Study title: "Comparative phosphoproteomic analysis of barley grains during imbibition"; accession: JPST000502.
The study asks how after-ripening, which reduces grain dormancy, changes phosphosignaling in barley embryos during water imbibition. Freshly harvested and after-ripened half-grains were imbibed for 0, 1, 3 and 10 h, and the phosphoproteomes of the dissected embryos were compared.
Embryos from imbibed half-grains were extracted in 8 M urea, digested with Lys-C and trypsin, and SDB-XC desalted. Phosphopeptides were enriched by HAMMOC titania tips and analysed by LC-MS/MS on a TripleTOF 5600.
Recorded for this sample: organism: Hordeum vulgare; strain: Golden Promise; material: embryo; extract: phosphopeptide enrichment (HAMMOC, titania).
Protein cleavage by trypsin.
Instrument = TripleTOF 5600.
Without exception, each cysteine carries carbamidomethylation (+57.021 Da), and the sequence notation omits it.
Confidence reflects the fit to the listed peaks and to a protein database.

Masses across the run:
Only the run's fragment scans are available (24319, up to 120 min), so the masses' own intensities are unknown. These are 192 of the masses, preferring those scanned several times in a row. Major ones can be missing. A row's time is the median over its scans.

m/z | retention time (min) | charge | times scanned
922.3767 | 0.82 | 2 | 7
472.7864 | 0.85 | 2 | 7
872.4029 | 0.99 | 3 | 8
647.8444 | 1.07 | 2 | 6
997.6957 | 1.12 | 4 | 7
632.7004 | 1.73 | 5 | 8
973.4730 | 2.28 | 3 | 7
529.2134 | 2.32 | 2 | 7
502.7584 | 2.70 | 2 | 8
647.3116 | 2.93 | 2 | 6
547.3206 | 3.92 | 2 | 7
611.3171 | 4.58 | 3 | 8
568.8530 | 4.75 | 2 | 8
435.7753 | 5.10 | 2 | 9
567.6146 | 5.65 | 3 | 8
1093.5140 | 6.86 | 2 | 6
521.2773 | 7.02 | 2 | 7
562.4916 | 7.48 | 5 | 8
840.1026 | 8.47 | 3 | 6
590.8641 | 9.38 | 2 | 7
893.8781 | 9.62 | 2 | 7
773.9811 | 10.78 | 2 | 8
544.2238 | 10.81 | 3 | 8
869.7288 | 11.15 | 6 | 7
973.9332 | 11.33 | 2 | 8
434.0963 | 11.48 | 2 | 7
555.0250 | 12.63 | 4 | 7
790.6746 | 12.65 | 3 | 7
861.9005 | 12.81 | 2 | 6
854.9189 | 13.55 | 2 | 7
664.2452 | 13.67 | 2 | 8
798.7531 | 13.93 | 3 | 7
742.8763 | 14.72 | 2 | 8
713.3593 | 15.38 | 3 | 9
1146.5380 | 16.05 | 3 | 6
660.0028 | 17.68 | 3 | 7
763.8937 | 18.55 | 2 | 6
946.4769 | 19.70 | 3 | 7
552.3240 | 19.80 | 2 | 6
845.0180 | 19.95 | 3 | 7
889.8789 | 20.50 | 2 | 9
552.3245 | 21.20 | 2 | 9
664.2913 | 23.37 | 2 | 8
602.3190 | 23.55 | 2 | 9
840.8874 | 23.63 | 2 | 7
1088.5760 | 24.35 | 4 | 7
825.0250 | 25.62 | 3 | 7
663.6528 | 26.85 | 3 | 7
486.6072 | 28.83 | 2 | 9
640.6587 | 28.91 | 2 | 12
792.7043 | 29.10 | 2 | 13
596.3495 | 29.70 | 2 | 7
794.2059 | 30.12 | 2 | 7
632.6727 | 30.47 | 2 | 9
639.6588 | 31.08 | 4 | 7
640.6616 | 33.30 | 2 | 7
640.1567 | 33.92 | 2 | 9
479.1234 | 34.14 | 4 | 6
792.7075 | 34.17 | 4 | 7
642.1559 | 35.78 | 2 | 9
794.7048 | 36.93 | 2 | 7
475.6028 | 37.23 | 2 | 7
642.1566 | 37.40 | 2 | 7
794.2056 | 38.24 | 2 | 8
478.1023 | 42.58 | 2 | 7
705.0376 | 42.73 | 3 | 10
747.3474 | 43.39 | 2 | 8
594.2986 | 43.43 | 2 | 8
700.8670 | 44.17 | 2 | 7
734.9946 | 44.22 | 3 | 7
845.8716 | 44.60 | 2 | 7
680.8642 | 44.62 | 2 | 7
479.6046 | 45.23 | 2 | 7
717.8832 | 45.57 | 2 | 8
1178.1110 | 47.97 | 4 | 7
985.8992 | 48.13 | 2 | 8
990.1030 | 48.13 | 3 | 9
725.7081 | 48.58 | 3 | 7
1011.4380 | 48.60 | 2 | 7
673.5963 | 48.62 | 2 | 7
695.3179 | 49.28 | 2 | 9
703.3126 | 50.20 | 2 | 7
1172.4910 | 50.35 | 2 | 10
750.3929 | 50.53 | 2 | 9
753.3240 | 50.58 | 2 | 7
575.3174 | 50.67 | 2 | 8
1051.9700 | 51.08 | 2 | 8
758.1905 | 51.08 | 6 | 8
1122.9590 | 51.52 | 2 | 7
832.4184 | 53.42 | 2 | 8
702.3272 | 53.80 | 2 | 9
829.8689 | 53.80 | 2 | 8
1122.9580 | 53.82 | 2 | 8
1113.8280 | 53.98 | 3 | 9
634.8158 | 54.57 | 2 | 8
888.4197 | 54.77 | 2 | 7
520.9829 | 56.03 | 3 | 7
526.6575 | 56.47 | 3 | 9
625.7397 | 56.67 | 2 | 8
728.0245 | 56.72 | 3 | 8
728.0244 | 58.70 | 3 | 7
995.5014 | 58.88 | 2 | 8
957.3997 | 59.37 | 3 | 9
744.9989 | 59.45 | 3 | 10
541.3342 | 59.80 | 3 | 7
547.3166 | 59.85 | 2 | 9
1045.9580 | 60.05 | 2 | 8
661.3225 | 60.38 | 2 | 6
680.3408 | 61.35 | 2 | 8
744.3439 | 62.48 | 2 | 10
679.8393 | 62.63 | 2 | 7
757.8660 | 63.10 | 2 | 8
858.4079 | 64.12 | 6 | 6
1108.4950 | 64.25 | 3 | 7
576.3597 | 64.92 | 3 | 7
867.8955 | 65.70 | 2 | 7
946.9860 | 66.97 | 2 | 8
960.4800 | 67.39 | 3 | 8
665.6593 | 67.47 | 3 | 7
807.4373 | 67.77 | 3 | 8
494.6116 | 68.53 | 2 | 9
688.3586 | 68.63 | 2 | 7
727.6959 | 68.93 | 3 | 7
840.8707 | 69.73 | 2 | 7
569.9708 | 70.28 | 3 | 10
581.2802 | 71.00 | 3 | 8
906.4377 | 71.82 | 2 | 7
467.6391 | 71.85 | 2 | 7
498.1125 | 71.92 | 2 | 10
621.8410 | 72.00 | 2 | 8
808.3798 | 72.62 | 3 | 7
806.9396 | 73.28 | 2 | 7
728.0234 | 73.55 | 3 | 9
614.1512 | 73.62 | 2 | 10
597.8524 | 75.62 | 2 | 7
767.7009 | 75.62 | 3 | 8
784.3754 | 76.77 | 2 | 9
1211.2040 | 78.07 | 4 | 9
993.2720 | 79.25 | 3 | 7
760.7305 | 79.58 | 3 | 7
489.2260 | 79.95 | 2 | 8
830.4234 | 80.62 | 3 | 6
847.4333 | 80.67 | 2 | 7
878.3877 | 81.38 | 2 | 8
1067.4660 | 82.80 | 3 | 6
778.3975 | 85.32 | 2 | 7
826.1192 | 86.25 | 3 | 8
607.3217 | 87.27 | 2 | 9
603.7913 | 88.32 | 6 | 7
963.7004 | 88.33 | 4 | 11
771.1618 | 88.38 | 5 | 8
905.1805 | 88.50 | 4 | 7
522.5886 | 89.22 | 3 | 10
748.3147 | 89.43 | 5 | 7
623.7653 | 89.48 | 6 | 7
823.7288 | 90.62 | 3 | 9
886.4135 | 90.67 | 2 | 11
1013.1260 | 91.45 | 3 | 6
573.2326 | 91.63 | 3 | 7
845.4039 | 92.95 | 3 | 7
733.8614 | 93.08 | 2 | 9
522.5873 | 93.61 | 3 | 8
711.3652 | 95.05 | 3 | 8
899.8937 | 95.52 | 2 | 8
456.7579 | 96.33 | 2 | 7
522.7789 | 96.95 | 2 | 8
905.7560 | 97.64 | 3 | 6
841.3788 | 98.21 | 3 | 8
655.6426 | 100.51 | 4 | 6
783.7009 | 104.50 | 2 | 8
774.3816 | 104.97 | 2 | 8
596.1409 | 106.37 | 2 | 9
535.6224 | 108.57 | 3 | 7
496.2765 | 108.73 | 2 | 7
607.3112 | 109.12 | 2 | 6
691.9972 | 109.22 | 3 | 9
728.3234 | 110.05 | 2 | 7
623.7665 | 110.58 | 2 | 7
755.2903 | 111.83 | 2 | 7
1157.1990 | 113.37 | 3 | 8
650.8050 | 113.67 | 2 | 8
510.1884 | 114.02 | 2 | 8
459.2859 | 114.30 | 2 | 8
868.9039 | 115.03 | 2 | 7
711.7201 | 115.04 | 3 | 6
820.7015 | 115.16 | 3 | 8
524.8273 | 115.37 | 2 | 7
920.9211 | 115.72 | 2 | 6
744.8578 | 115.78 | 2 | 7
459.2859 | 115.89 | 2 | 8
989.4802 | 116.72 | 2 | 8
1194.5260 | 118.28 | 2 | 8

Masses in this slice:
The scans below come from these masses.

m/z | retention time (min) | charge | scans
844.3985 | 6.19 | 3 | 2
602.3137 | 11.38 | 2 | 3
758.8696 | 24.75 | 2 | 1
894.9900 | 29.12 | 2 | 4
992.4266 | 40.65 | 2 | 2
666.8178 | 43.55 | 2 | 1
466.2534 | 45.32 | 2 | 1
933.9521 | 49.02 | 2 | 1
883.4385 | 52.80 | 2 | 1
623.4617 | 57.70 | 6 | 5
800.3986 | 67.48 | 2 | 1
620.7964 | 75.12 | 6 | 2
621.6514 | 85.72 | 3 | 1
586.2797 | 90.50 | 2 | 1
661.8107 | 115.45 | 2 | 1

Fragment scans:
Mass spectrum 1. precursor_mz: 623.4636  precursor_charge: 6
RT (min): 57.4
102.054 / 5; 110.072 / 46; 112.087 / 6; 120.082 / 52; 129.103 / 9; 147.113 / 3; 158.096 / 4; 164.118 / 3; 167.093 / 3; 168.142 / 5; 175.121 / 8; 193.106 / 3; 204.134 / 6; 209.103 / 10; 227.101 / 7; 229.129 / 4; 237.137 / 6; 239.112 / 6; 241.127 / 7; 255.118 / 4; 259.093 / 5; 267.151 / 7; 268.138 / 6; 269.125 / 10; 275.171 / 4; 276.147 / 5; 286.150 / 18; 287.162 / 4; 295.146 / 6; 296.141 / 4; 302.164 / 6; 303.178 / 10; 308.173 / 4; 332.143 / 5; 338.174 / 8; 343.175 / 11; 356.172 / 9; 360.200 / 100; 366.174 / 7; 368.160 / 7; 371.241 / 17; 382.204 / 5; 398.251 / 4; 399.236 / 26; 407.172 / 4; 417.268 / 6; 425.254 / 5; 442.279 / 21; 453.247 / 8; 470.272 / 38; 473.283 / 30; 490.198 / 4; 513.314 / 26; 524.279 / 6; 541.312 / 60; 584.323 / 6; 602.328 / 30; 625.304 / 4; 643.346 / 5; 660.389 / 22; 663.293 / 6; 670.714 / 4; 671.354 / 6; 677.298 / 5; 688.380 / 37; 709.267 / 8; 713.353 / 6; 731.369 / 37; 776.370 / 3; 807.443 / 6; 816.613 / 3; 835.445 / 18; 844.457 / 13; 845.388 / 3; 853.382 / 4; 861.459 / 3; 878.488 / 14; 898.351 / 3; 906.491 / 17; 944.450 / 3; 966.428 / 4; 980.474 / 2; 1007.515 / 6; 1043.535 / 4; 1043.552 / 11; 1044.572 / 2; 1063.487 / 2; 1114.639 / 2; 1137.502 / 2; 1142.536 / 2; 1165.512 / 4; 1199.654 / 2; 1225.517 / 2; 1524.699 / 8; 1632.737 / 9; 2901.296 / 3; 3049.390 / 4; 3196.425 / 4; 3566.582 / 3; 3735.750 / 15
ID: TTDDGKREIAAFFAHVTHETGHM(+15.99)CYIEEIGGAR (good, 90%)
Explained peaks: y1 175.12, y3 303.18, y4 360.20, y5 473.28, y6 602.33, y7 731.37, y8 844.46, y9 1007.52, y2-NH3 229.13, y3-NH3 286.15, y4-NH3 343.18, y6-H2O 584.32, y7-H2O 713.35, precursor 3735.75, internal-AHV 308.17, internal-FAH 356.17, internal-THE 368.16, internal-REI 399.24, internal-REIA 470.27, Imm-E 102.05, Imm-H 110.07, Imm-R-NH3 112.09, Imm-F 120.08

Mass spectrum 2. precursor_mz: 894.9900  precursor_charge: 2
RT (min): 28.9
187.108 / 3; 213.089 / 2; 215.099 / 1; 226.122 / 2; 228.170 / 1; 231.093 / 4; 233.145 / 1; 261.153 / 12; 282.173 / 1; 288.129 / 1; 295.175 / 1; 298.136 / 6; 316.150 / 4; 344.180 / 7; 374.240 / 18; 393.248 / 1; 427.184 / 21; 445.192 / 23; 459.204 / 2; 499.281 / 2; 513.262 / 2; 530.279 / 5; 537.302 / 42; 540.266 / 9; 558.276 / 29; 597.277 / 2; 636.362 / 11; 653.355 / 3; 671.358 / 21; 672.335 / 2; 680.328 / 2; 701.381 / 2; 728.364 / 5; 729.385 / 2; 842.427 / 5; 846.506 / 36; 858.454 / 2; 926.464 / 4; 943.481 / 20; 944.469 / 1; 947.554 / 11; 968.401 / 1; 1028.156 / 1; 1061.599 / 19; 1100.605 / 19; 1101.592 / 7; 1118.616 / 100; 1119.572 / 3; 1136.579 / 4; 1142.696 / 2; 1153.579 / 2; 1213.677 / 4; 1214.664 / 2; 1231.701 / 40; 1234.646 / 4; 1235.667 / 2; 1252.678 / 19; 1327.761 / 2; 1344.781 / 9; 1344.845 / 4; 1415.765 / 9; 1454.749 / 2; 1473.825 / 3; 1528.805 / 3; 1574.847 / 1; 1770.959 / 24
ID: DVTELIGNTPLVYLNK (firm, 99%)
Explained peaks: y2 261.15, y3 374.24, y4 537.30, y5 636.36, y7 846.51, y8 947.55, y9 1061.60, y10 1118.62, y11 1231.70, y12 1344.78, y13 1473.83, b2 215.10, b3 316.15, b4 445.19, b5 558.28, b6 671.36, b8 842.43, b9 943.48, b12 1252.68, b14 1528.81, y10-H2O 1100.61, y10-NH3 1101.59, y11-H2O 1213.68, y11-NH3 1214.66, y12-NH3 1327.76, b3-H2O 298.14, b4-H2O 427.18, b5-H2O 540.27, b6-H2O 653.36, b11-NH3 1136.58, b12-H2O 1234.65, b12-NH3 1235.67, a2 187.11, a5 530.28, internal-TEL 344.18

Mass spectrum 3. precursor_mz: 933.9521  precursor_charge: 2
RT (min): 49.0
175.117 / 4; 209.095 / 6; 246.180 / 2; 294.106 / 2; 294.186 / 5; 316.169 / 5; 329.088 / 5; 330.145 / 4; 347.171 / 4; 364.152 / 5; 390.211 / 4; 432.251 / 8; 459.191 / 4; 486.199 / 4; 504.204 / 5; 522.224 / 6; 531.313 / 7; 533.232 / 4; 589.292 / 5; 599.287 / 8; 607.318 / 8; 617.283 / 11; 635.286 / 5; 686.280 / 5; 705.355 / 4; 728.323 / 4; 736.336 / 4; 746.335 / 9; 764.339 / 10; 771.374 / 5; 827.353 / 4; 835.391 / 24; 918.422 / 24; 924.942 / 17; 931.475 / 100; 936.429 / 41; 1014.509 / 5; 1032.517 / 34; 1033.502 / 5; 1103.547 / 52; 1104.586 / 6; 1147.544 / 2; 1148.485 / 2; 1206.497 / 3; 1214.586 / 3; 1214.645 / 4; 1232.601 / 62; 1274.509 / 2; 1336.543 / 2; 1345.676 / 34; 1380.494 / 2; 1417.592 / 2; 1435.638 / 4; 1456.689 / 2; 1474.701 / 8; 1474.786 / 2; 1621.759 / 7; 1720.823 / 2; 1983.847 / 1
ID: GTSFEIEATPESSVGEVK (firm, 99%)
Explained peaks: y2 246.18, y4 432.25, y5 531.31, y9 931.48, y10 1032.52, y11 1103.55, y12 1232.60, y13 1345.68, y14 1474.70, b5 522.22, b7 764.34, b8 835.39, b9 936.43, b10 1033.50, b14 1435.64, b17 1720.82, y10-H2O 1014.51, y12-H2O 1214.59, y14-H2O 1456.69, b5-H2O 504.20, b6-H2O 617.28, b7-H2O 746.34, b9-H2O 918.42, precursor-H2O++ 924.94, internal-SFE 364.15

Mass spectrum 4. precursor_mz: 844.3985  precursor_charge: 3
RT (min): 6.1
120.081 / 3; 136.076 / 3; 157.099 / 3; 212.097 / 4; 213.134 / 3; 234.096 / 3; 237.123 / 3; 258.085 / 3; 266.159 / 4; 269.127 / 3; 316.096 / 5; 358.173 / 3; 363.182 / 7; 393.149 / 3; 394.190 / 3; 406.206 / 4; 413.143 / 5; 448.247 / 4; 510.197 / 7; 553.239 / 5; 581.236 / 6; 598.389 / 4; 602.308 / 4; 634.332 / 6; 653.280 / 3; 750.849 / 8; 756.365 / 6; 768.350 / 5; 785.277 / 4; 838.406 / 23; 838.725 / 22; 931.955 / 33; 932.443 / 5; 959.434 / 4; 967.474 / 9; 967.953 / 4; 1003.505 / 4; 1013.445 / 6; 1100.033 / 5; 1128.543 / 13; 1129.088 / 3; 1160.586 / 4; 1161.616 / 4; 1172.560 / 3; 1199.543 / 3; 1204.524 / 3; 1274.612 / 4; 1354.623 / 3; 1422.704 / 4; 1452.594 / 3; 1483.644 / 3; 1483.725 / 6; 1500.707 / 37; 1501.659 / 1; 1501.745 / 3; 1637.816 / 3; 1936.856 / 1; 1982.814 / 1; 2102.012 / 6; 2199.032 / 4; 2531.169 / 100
ID: QM(+15.99)GPPAAPGAHPENQQAAQWTATR (good, 90%)
Explained peaks: y4 448.25, y5 634.33, y10 1160.59, y11 1274.61, y13 1500.71, y13++ 750.85, y17++ 931.96, y18++ 967.47, y20 2102.01, y21 2199.03, y21++ 1100.03, b12 1128.54, b3-NH3 316.10, b4-NH3 413.14, b5-NH3 510.20, b6-NH3 581.24, b11-H2O 1013.45, precursor-H2O+++ 838.41, precursor-NH3+++ 838.73, precursor 2531.17

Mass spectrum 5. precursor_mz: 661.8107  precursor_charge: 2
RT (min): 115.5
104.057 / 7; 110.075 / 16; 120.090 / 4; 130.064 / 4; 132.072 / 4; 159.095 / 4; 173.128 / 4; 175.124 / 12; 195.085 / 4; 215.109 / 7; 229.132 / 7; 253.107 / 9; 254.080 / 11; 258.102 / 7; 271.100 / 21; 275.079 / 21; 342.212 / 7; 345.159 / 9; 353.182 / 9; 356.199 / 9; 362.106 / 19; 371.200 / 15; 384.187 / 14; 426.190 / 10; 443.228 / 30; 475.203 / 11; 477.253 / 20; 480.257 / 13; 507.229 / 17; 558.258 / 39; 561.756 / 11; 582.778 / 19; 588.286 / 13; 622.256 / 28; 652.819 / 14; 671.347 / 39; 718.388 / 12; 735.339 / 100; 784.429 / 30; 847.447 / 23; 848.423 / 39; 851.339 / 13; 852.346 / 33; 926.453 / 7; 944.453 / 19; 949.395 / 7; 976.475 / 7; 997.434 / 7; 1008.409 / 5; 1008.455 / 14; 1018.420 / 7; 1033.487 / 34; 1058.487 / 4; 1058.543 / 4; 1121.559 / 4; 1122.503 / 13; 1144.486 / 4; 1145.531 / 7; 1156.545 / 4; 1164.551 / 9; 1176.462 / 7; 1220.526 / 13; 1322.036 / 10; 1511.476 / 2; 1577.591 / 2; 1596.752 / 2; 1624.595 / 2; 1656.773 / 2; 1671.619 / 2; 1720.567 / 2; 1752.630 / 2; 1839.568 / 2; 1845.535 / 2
ID: ISNCIIDM(+15.99)NAR (firm, 99%)
Explained peaks: y4 507.23, y5 622.26, y6 735.34, y7 848.42, y8 1008.46, y9 1122.50, y9++ 561.76, b4 475.20, b5 588.29, y2-NH3 229.13, y5-CH4SO 558.26, y6-CH4SO 671.35, y7-CH4SO 784.43, y8-CH4SO 944.45, y10-CH4SO 1145.53, a2 173.13, precursor-H2O++ 652.82

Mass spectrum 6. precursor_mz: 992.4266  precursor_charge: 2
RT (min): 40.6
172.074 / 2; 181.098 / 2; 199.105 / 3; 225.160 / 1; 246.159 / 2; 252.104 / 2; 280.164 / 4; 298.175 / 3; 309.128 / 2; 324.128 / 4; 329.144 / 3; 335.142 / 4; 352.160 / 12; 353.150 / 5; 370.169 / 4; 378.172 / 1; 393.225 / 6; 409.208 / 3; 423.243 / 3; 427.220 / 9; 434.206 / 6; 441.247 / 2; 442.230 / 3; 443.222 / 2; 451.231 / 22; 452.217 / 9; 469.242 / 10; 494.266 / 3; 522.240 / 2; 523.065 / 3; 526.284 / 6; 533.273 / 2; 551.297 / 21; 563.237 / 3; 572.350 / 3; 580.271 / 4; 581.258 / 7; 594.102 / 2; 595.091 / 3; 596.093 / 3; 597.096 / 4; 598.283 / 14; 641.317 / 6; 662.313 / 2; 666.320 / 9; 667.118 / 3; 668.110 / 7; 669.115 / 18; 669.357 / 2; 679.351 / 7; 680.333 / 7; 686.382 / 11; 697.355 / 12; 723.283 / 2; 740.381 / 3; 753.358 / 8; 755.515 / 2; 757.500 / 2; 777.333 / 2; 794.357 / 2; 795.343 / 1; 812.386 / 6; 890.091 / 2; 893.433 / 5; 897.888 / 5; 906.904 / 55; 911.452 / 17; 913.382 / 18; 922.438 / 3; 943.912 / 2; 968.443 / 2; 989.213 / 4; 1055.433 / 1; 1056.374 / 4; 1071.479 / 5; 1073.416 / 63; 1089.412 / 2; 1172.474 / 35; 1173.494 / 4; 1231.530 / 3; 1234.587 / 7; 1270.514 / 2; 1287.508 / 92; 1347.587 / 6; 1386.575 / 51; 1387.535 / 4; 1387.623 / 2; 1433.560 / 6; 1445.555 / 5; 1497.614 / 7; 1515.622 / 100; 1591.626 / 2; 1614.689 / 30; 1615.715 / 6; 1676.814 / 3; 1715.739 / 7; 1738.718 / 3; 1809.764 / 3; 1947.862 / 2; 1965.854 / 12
ID: GNPTVEVDVCCSDGTFAR (firm, 99%)
Explained peaks: y2 246.16, y3 393.23, y4 494.27, y5 551.30, y6 666.32, y7 753.36, y8 913.38, y9 1073.42, y10 1172.47, y11 1287.51, y12 1386.58, y13 1515.62, y14 1614.69, y15 1715.74, y16++ 906.90, b2 172.07, b4 370.17, b5 469.24, b6 598.28, b7 697.36, b8 812.39, b9 911.45, b10 1071.48, b11 1231.53, b13 1433.56, b15 1591.63, b16 1738.72, b17 1809.76, y5-H2O 533.27, y9-NH3 1056.37, y13-H2O 1497.61, y16-H2O++ 897.89, b4-H2O 352.16, b4-NH3 353.15, b5-H2O 451.23, b5-NH3 452.22, b6-H2O 580.27, b6-NH3 581.26, b7-H2O 679.35, b7-NH3 680.33, b8-H2O 794.36, b8-NH3 795.34, b9-H2O 893.43, a5 441.25, a7 669.36, internal-PTV-H2O 280.16, internal-PTV 298.18, internal-PTVE 427.22, internal-PTVEV 526.28, internal-PTVEVD 641.32

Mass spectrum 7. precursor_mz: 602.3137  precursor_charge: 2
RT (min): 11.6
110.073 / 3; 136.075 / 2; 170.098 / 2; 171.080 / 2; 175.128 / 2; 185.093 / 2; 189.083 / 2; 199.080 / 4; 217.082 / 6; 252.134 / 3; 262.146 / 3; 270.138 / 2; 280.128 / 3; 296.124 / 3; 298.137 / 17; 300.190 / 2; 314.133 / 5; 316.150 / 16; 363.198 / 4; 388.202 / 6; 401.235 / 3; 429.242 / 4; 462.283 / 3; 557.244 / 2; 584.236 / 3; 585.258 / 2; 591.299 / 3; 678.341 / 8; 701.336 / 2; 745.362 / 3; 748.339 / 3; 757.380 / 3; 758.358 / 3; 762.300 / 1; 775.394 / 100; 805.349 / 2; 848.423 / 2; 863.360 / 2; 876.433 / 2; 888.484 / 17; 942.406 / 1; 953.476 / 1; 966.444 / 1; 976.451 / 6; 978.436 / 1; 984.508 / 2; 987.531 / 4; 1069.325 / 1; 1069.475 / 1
ID: ESVLPSEVTSR (firm, 99%)
Explained peaks: y2 262.15, y3 363.20, y5 591.30, y6 678.34, y7 775.39, y7++ 388.20, y8 888.48, y9 987.53, b2 217.08, b3 316.15, b4 429.24, y7-H2O 757.38, y7-NH3 758.36, b3-H2O 298.14, internal-PS 185.09, internal-PSE-H2O 296.12, internal-SVL 300.19, internal-PSE 314.13

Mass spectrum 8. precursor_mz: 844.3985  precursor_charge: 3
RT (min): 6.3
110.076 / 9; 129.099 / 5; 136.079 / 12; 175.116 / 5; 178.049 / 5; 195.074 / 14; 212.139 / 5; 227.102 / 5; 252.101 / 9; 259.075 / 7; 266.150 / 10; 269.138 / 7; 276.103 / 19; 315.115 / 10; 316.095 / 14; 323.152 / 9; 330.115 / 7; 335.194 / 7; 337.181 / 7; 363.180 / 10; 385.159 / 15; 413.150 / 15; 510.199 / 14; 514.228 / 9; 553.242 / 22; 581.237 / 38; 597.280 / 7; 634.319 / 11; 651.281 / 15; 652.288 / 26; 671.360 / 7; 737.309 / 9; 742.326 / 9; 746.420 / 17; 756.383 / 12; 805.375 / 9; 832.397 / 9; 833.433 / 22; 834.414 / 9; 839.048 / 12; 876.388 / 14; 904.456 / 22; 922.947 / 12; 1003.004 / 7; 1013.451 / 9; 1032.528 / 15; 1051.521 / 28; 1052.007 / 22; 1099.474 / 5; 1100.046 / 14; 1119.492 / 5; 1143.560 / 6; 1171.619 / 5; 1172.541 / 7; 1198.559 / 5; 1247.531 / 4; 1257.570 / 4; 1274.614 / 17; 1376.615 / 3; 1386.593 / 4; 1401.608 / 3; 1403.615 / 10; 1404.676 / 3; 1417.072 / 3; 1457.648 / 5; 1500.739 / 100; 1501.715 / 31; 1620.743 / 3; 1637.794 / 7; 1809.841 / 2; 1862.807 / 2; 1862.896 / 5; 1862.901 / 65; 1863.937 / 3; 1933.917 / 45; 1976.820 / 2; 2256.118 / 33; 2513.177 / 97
Same precursor as scan 4 and at about the same time. The peaks in common include that scan's y5, y11, y13 and y21++.
ID: QM(+15.99)GPPAAPGAHPENQQAAQWTATR (firm, 99%)
Explained peaks: y1 175.12, y5 634.32, y7 833.43, y8 904.46, y9 1032.53, y11 1274.61, y13 1500.74, y14 1637.79, y17 1862.90, y18 1933.92, y19++ 1003.00, y20++ 1051.52, y21++ 1100.05, y22 2256.12, b2 276.10, b13 1257.57, y10-NH3 1143.56, y14-NH3 1620.74, y17-H2O++ 922.95, b2-NH3 259.08, b3-H2O 315.12, b3-NH3 316.10, b4-NH3 413.15, b5-NH3 510.20, b6-NH3 581.24, b7-H2O 651.28, b7-NH3 652.29, b9-H2O 805.38, b10-H2O 876.39, b11-H2O 1013.45, b22-H2O++ 1119.49, internal-PE 227.10, internal-PPA 266.15, internal-PGAH 363.18

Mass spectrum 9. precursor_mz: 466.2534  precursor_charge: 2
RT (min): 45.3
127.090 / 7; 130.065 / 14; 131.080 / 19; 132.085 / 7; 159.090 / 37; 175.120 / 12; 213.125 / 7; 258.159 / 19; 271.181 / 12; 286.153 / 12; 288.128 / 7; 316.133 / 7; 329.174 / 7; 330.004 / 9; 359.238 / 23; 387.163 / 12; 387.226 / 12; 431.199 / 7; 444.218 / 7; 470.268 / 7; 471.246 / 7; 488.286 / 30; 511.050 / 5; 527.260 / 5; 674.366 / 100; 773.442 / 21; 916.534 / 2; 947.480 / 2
ID: SAVWEALR (firm, 99%)
Explained peaks: y1 175.12, y3 359.24, y4 488.29, y5 674.37, y6 773.44, y6++ 387.23, b4 444.22, y2-NH3 271.18, y4-H2O 470.27, y5-NH3++ 329.17, a2 131.08, internal-WE 316.13, Imm-W 159.09

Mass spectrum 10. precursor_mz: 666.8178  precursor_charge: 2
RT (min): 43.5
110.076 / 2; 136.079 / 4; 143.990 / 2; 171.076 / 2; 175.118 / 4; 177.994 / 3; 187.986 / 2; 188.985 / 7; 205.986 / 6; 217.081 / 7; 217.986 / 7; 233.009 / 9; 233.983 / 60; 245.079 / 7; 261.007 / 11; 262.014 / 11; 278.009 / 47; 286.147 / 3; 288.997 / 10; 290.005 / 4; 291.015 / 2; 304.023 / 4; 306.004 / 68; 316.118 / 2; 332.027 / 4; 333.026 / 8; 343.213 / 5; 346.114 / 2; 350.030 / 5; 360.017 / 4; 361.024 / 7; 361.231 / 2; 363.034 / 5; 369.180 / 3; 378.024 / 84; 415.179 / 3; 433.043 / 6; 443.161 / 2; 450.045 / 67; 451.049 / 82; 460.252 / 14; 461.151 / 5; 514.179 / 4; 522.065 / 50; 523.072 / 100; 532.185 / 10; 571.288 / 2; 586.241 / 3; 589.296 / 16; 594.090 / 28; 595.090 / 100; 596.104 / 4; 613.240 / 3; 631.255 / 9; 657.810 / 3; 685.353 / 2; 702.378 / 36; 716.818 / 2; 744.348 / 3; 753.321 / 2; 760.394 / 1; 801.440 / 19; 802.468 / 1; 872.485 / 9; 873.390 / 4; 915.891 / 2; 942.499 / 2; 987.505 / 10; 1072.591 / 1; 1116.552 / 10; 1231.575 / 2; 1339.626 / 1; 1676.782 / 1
ID: TDEDAVIEGLDR (firm, 99%)
Explained peaks: y1 175.12, y4 460.25, y5 589.30, y6 702.38, y7 801.44, y8 872.49, y9 987.51, y10 1116.55, y11 1231.58, b2 217.08, b4 461.15, b5 532.19, b6 631.26, b7 744.35, b8 873.39, y5-H2O 571.29, y6-NH3 685.35, b5-H2O 514.18, b6-H2O 613.24, precursor-H2O++ 657.81

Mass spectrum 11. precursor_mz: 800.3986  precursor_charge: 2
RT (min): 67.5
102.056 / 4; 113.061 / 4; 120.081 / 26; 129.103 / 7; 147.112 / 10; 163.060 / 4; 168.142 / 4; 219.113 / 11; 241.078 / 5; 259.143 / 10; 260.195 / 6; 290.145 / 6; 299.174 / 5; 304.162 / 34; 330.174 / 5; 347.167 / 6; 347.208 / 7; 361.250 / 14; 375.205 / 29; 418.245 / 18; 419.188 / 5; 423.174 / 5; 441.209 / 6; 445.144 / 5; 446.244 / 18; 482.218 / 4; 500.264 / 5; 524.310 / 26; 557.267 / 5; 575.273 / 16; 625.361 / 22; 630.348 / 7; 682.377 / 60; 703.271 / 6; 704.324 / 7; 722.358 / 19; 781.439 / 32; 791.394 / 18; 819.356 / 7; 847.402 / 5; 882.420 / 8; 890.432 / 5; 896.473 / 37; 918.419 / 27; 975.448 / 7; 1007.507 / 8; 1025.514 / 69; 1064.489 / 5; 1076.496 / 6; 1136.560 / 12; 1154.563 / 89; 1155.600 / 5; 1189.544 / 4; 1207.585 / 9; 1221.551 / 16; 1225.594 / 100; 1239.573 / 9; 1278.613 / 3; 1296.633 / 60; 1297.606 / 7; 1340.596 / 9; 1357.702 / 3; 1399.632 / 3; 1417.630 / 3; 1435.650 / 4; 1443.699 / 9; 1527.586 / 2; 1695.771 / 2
ID: GVFAAEEDVGTYTIK (firm, 99%)
Explained peaks: y1 147.11, y2 260.20, y3 361.25, y4 524.31, y5 625.36, y6 682.38, y7 781.44, y8 896.47, y9 1025.51, y10 1154.56, y11 1225.59, y12 1296.63, y13 1443.70, y13++ 722.36, b3 304.16, b4 375.21, b5 446.24, b6 575.27, b7 704.32, b8 819.36, b9 918.42, b10 975.45, b11 1076.50, b12 1239.57, b13 1340.60, y9-H2O 1007.51, y10-H2O 1136.56, y11-H2O 1207.59, y12-H2O 1278.61, b6-H2O 557.27, b12-H2O 1221.55, b14-H2O 1435.65, a2 129.10, a4 347.21, a5 418.25, a9 890.43, precursor-H2O++ 791.39, internal-FA 219.11, Imm-E 102.06, Imm-F 120.08

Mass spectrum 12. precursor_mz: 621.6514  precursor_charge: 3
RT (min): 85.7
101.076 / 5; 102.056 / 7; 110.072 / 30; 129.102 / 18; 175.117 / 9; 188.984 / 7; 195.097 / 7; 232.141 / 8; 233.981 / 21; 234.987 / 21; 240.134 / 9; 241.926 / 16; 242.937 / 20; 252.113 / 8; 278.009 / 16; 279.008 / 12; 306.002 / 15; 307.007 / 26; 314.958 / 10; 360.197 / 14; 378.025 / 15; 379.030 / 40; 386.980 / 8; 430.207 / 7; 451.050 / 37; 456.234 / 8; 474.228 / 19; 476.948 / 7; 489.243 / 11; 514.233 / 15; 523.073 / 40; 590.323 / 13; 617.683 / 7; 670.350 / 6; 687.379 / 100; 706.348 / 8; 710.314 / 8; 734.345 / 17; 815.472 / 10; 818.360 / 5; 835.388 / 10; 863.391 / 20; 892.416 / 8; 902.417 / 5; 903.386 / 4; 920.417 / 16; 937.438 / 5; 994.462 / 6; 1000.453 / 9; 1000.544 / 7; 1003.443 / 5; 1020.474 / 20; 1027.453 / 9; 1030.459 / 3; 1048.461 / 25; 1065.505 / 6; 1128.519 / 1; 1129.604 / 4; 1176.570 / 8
ID: RDTTPYEGQKPGTSGLR (firm, 99%)
Explained peaks: y1 175.12, y6 590.32, y7 687.38, y8 815.47, y10 1000.54, y11 1129.60, b4 474.23, b6 734.35, b7 863.39, b8 920.42, b9 1048.46, b10 1176.57, y7-NH3 670.35, b8-H2O 902.42, b8-NH3 903.39, b9-H2O 1030.46, a6 706.35, a7 835.39, a8 892.42, a9 1020.47, Imm-E 102.06

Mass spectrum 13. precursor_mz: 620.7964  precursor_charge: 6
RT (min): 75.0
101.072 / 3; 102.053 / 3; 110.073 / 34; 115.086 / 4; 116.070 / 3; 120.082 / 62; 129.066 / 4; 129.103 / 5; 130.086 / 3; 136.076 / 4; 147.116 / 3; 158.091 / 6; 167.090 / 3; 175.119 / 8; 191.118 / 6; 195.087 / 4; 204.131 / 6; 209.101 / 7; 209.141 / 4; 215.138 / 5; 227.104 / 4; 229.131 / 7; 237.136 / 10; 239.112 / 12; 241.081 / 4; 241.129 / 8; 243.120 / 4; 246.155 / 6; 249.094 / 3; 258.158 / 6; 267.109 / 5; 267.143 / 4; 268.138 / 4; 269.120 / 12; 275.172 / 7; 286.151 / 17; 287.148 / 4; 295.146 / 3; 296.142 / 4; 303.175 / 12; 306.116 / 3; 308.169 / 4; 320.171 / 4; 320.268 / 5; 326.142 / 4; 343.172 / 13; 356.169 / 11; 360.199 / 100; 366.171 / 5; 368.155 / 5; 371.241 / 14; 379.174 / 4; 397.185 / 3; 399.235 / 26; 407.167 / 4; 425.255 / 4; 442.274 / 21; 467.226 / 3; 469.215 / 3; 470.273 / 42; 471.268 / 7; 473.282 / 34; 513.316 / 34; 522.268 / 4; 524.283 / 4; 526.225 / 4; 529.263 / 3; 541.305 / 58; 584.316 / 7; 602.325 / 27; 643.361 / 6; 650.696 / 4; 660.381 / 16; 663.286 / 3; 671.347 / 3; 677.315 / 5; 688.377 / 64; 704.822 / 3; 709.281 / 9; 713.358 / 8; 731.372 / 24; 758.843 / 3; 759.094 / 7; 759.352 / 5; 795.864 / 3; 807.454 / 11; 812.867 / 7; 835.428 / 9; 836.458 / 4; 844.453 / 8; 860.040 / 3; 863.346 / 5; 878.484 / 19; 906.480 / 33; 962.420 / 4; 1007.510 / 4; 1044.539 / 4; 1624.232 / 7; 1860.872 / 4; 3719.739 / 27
Against scan 1, this peptide measures about 16.00 Da lighter. The peaks in common include that scan's y1, y3, y4, y5, y6, y7, y8 and y9.
ID: TTDDGKREIAAFFAHVTHETGHMCYIEEIGGAR (good, 90%)
Explained peaks: y1 175.12, y2 246.16, y3 303.18, y4 360.20, y5 473.28, y6 602.33, y7 731.37, y8 844.45, y9 1007.51, b28++ 1624.23, y1-NH3 158.09, y2-NH3 229.13, y3-NH3 286.15, y4-NH3 343.17, y6-H2O 584.32, y7-H2O 713.36, b7-NH3++ 379.17, precursor 3719.74, internal-AHV 308.17, internal-FAH 356.17, internal-THE 368.16, internal-REI 399.24, internal-VTHE 467.23, internal-REIA 470.27, internal-GKRE 471.27, Imm-H 110.07, Imm-F 120.08, Imm-Y 136.08

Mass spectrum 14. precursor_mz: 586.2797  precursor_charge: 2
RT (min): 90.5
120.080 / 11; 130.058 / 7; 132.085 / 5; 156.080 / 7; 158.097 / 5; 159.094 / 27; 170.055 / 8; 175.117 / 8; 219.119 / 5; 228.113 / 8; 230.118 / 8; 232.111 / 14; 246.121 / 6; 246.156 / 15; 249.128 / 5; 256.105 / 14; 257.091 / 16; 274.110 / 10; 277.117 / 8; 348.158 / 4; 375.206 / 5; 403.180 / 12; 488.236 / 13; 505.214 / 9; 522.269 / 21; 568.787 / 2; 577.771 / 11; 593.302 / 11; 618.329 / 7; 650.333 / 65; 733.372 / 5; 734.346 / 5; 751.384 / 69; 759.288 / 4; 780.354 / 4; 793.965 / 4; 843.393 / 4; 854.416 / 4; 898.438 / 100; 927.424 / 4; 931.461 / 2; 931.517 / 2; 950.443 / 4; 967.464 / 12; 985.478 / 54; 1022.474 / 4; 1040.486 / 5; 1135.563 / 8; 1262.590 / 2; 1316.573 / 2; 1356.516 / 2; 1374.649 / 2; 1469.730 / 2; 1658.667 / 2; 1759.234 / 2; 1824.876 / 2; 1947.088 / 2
ID: WSFTGAFEAR (firm, 99%)
Explained peaks: y1 175.12, y2 246.16, y3 375.21, y4 522.27, y5 593.30, y6 650.33, y7 751.38, y8 898.44, y9 985.48, y7-H2O 733.37, y7-NH3 734.35, y9-H2O 967.46, b2-H2O 256.11, b3-H2O 403.18, a2 246.12, precursor-NH3++ 577.77, internal-AFE 348.16, Imm-F 120.08, Imm-W 159.09

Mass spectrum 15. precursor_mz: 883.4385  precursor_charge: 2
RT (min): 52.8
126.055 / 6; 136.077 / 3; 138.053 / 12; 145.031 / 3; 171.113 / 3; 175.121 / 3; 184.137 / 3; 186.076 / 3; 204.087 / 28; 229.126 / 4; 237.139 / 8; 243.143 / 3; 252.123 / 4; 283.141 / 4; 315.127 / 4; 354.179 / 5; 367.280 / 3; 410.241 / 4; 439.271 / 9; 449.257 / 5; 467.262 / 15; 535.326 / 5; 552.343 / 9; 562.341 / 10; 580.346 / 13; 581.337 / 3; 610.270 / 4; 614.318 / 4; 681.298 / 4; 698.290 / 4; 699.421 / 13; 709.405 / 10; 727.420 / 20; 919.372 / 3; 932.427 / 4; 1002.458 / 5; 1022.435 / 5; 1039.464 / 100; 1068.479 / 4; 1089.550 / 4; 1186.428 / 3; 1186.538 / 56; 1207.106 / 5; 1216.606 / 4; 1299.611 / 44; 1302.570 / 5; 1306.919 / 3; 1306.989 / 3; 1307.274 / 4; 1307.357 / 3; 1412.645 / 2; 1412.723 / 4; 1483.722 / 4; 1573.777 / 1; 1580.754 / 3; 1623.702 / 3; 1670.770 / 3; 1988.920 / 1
ID: GAGPALLFPSSSSSSSSAR (good, 90%)
Explained peaks: y1 175.12, y11 1039.46, y12 1186.54, y13 1299.61, y14 1412.72, y15 1483.72, b4 283.14, b5 354.18, b6 467.26, b7 580.35, b8 727.42, y2-NH3 229.13, y11-NH3 1022.44, b6-H2O 449.26, b7-H2O 562.34, b8-H2O 709.41, b18-H2O 1573.78, a6 439.27, a8 699.42

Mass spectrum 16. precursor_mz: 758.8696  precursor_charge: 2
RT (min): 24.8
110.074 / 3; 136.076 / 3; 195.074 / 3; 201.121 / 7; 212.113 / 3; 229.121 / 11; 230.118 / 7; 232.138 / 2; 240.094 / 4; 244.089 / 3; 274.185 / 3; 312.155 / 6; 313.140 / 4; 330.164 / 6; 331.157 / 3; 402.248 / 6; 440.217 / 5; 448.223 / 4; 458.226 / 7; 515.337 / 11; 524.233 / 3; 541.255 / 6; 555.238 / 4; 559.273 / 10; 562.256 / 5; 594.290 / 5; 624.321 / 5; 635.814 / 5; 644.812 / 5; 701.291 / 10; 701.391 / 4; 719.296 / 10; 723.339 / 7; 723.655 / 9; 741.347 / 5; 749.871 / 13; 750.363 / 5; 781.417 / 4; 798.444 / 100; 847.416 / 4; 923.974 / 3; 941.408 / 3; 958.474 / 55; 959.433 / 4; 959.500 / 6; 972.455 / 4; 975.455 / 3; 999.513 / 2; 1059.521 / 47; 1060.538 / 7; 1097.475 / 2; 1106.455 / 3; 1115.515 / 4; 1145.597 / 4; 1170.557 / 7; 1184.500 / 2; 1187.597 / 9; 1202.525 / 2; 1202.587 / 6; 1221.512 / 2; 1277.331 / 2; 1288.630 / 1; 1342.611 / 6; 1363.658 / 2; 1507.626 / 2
ID: DLTQTCPGELQVR (good, 90%)
Explained peaks: y2 274.19, y3 402.25, y4 515.34, y6 701.39, y7 798.44, y8 958.47, y9 1059.52, y10 1187.60, y10++ 594.29, y11 1288.63, y11++ 644.81, b2 229.12, b3 330.16, b4 458.23, b5 559.27, b6 719.30, b10 1115.52, b12 1342.61, y7-NH3 781.42, y10-NH3 1170.56, y11-H2O++ 635.81, b3-H2O 312.16, b4-H2O 440.22, b5-H2O 541.26, b6-H2O 701.29, b10-H2O 1097.48, a2 201.12, precursor-H2O++ 749.87, precursor-NH3++ 750.36, internal-TQT 331.16

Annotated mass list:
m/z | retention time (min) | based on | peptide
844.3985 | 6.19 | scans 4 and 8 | QM(+15.99)GPPAAPGAHPENQQAAQWTATR
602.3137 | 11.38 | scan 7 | ESVLPSEVTSR
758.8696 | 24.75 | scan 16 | DLTQTCPGELQVR
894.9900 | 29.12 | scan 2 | DVTELIGNTPLVYLNK
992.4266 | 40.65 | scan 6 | GNPTVEVDVCCSDGTFAR
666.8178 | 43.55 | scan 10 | TDEDAVIEGLDR
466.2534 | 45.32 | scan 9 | SAVWEALR
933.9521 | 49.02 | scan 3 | GTSFEIEATPESSVGEVK
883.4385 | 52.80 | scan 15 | GAGPALLFPSSSSSSSSAR
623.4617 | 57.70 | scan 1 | TTDDGKREIAAFFAHVTHETGHM(+15.99)CYIEEIGGAR
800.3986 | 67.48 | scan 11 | GVFAAEEDVGTYTIK
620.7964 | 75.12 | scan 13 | TTDDGKREIAAFFAHVTHETGHMCYIEEIGGAR
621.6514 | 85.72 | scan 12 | RDTTPYEGQKPGTSGLR
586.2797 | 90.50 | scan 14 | WSFTGAFEAR
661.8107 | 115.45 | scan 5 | ISNCIIDM(+15.99)NAR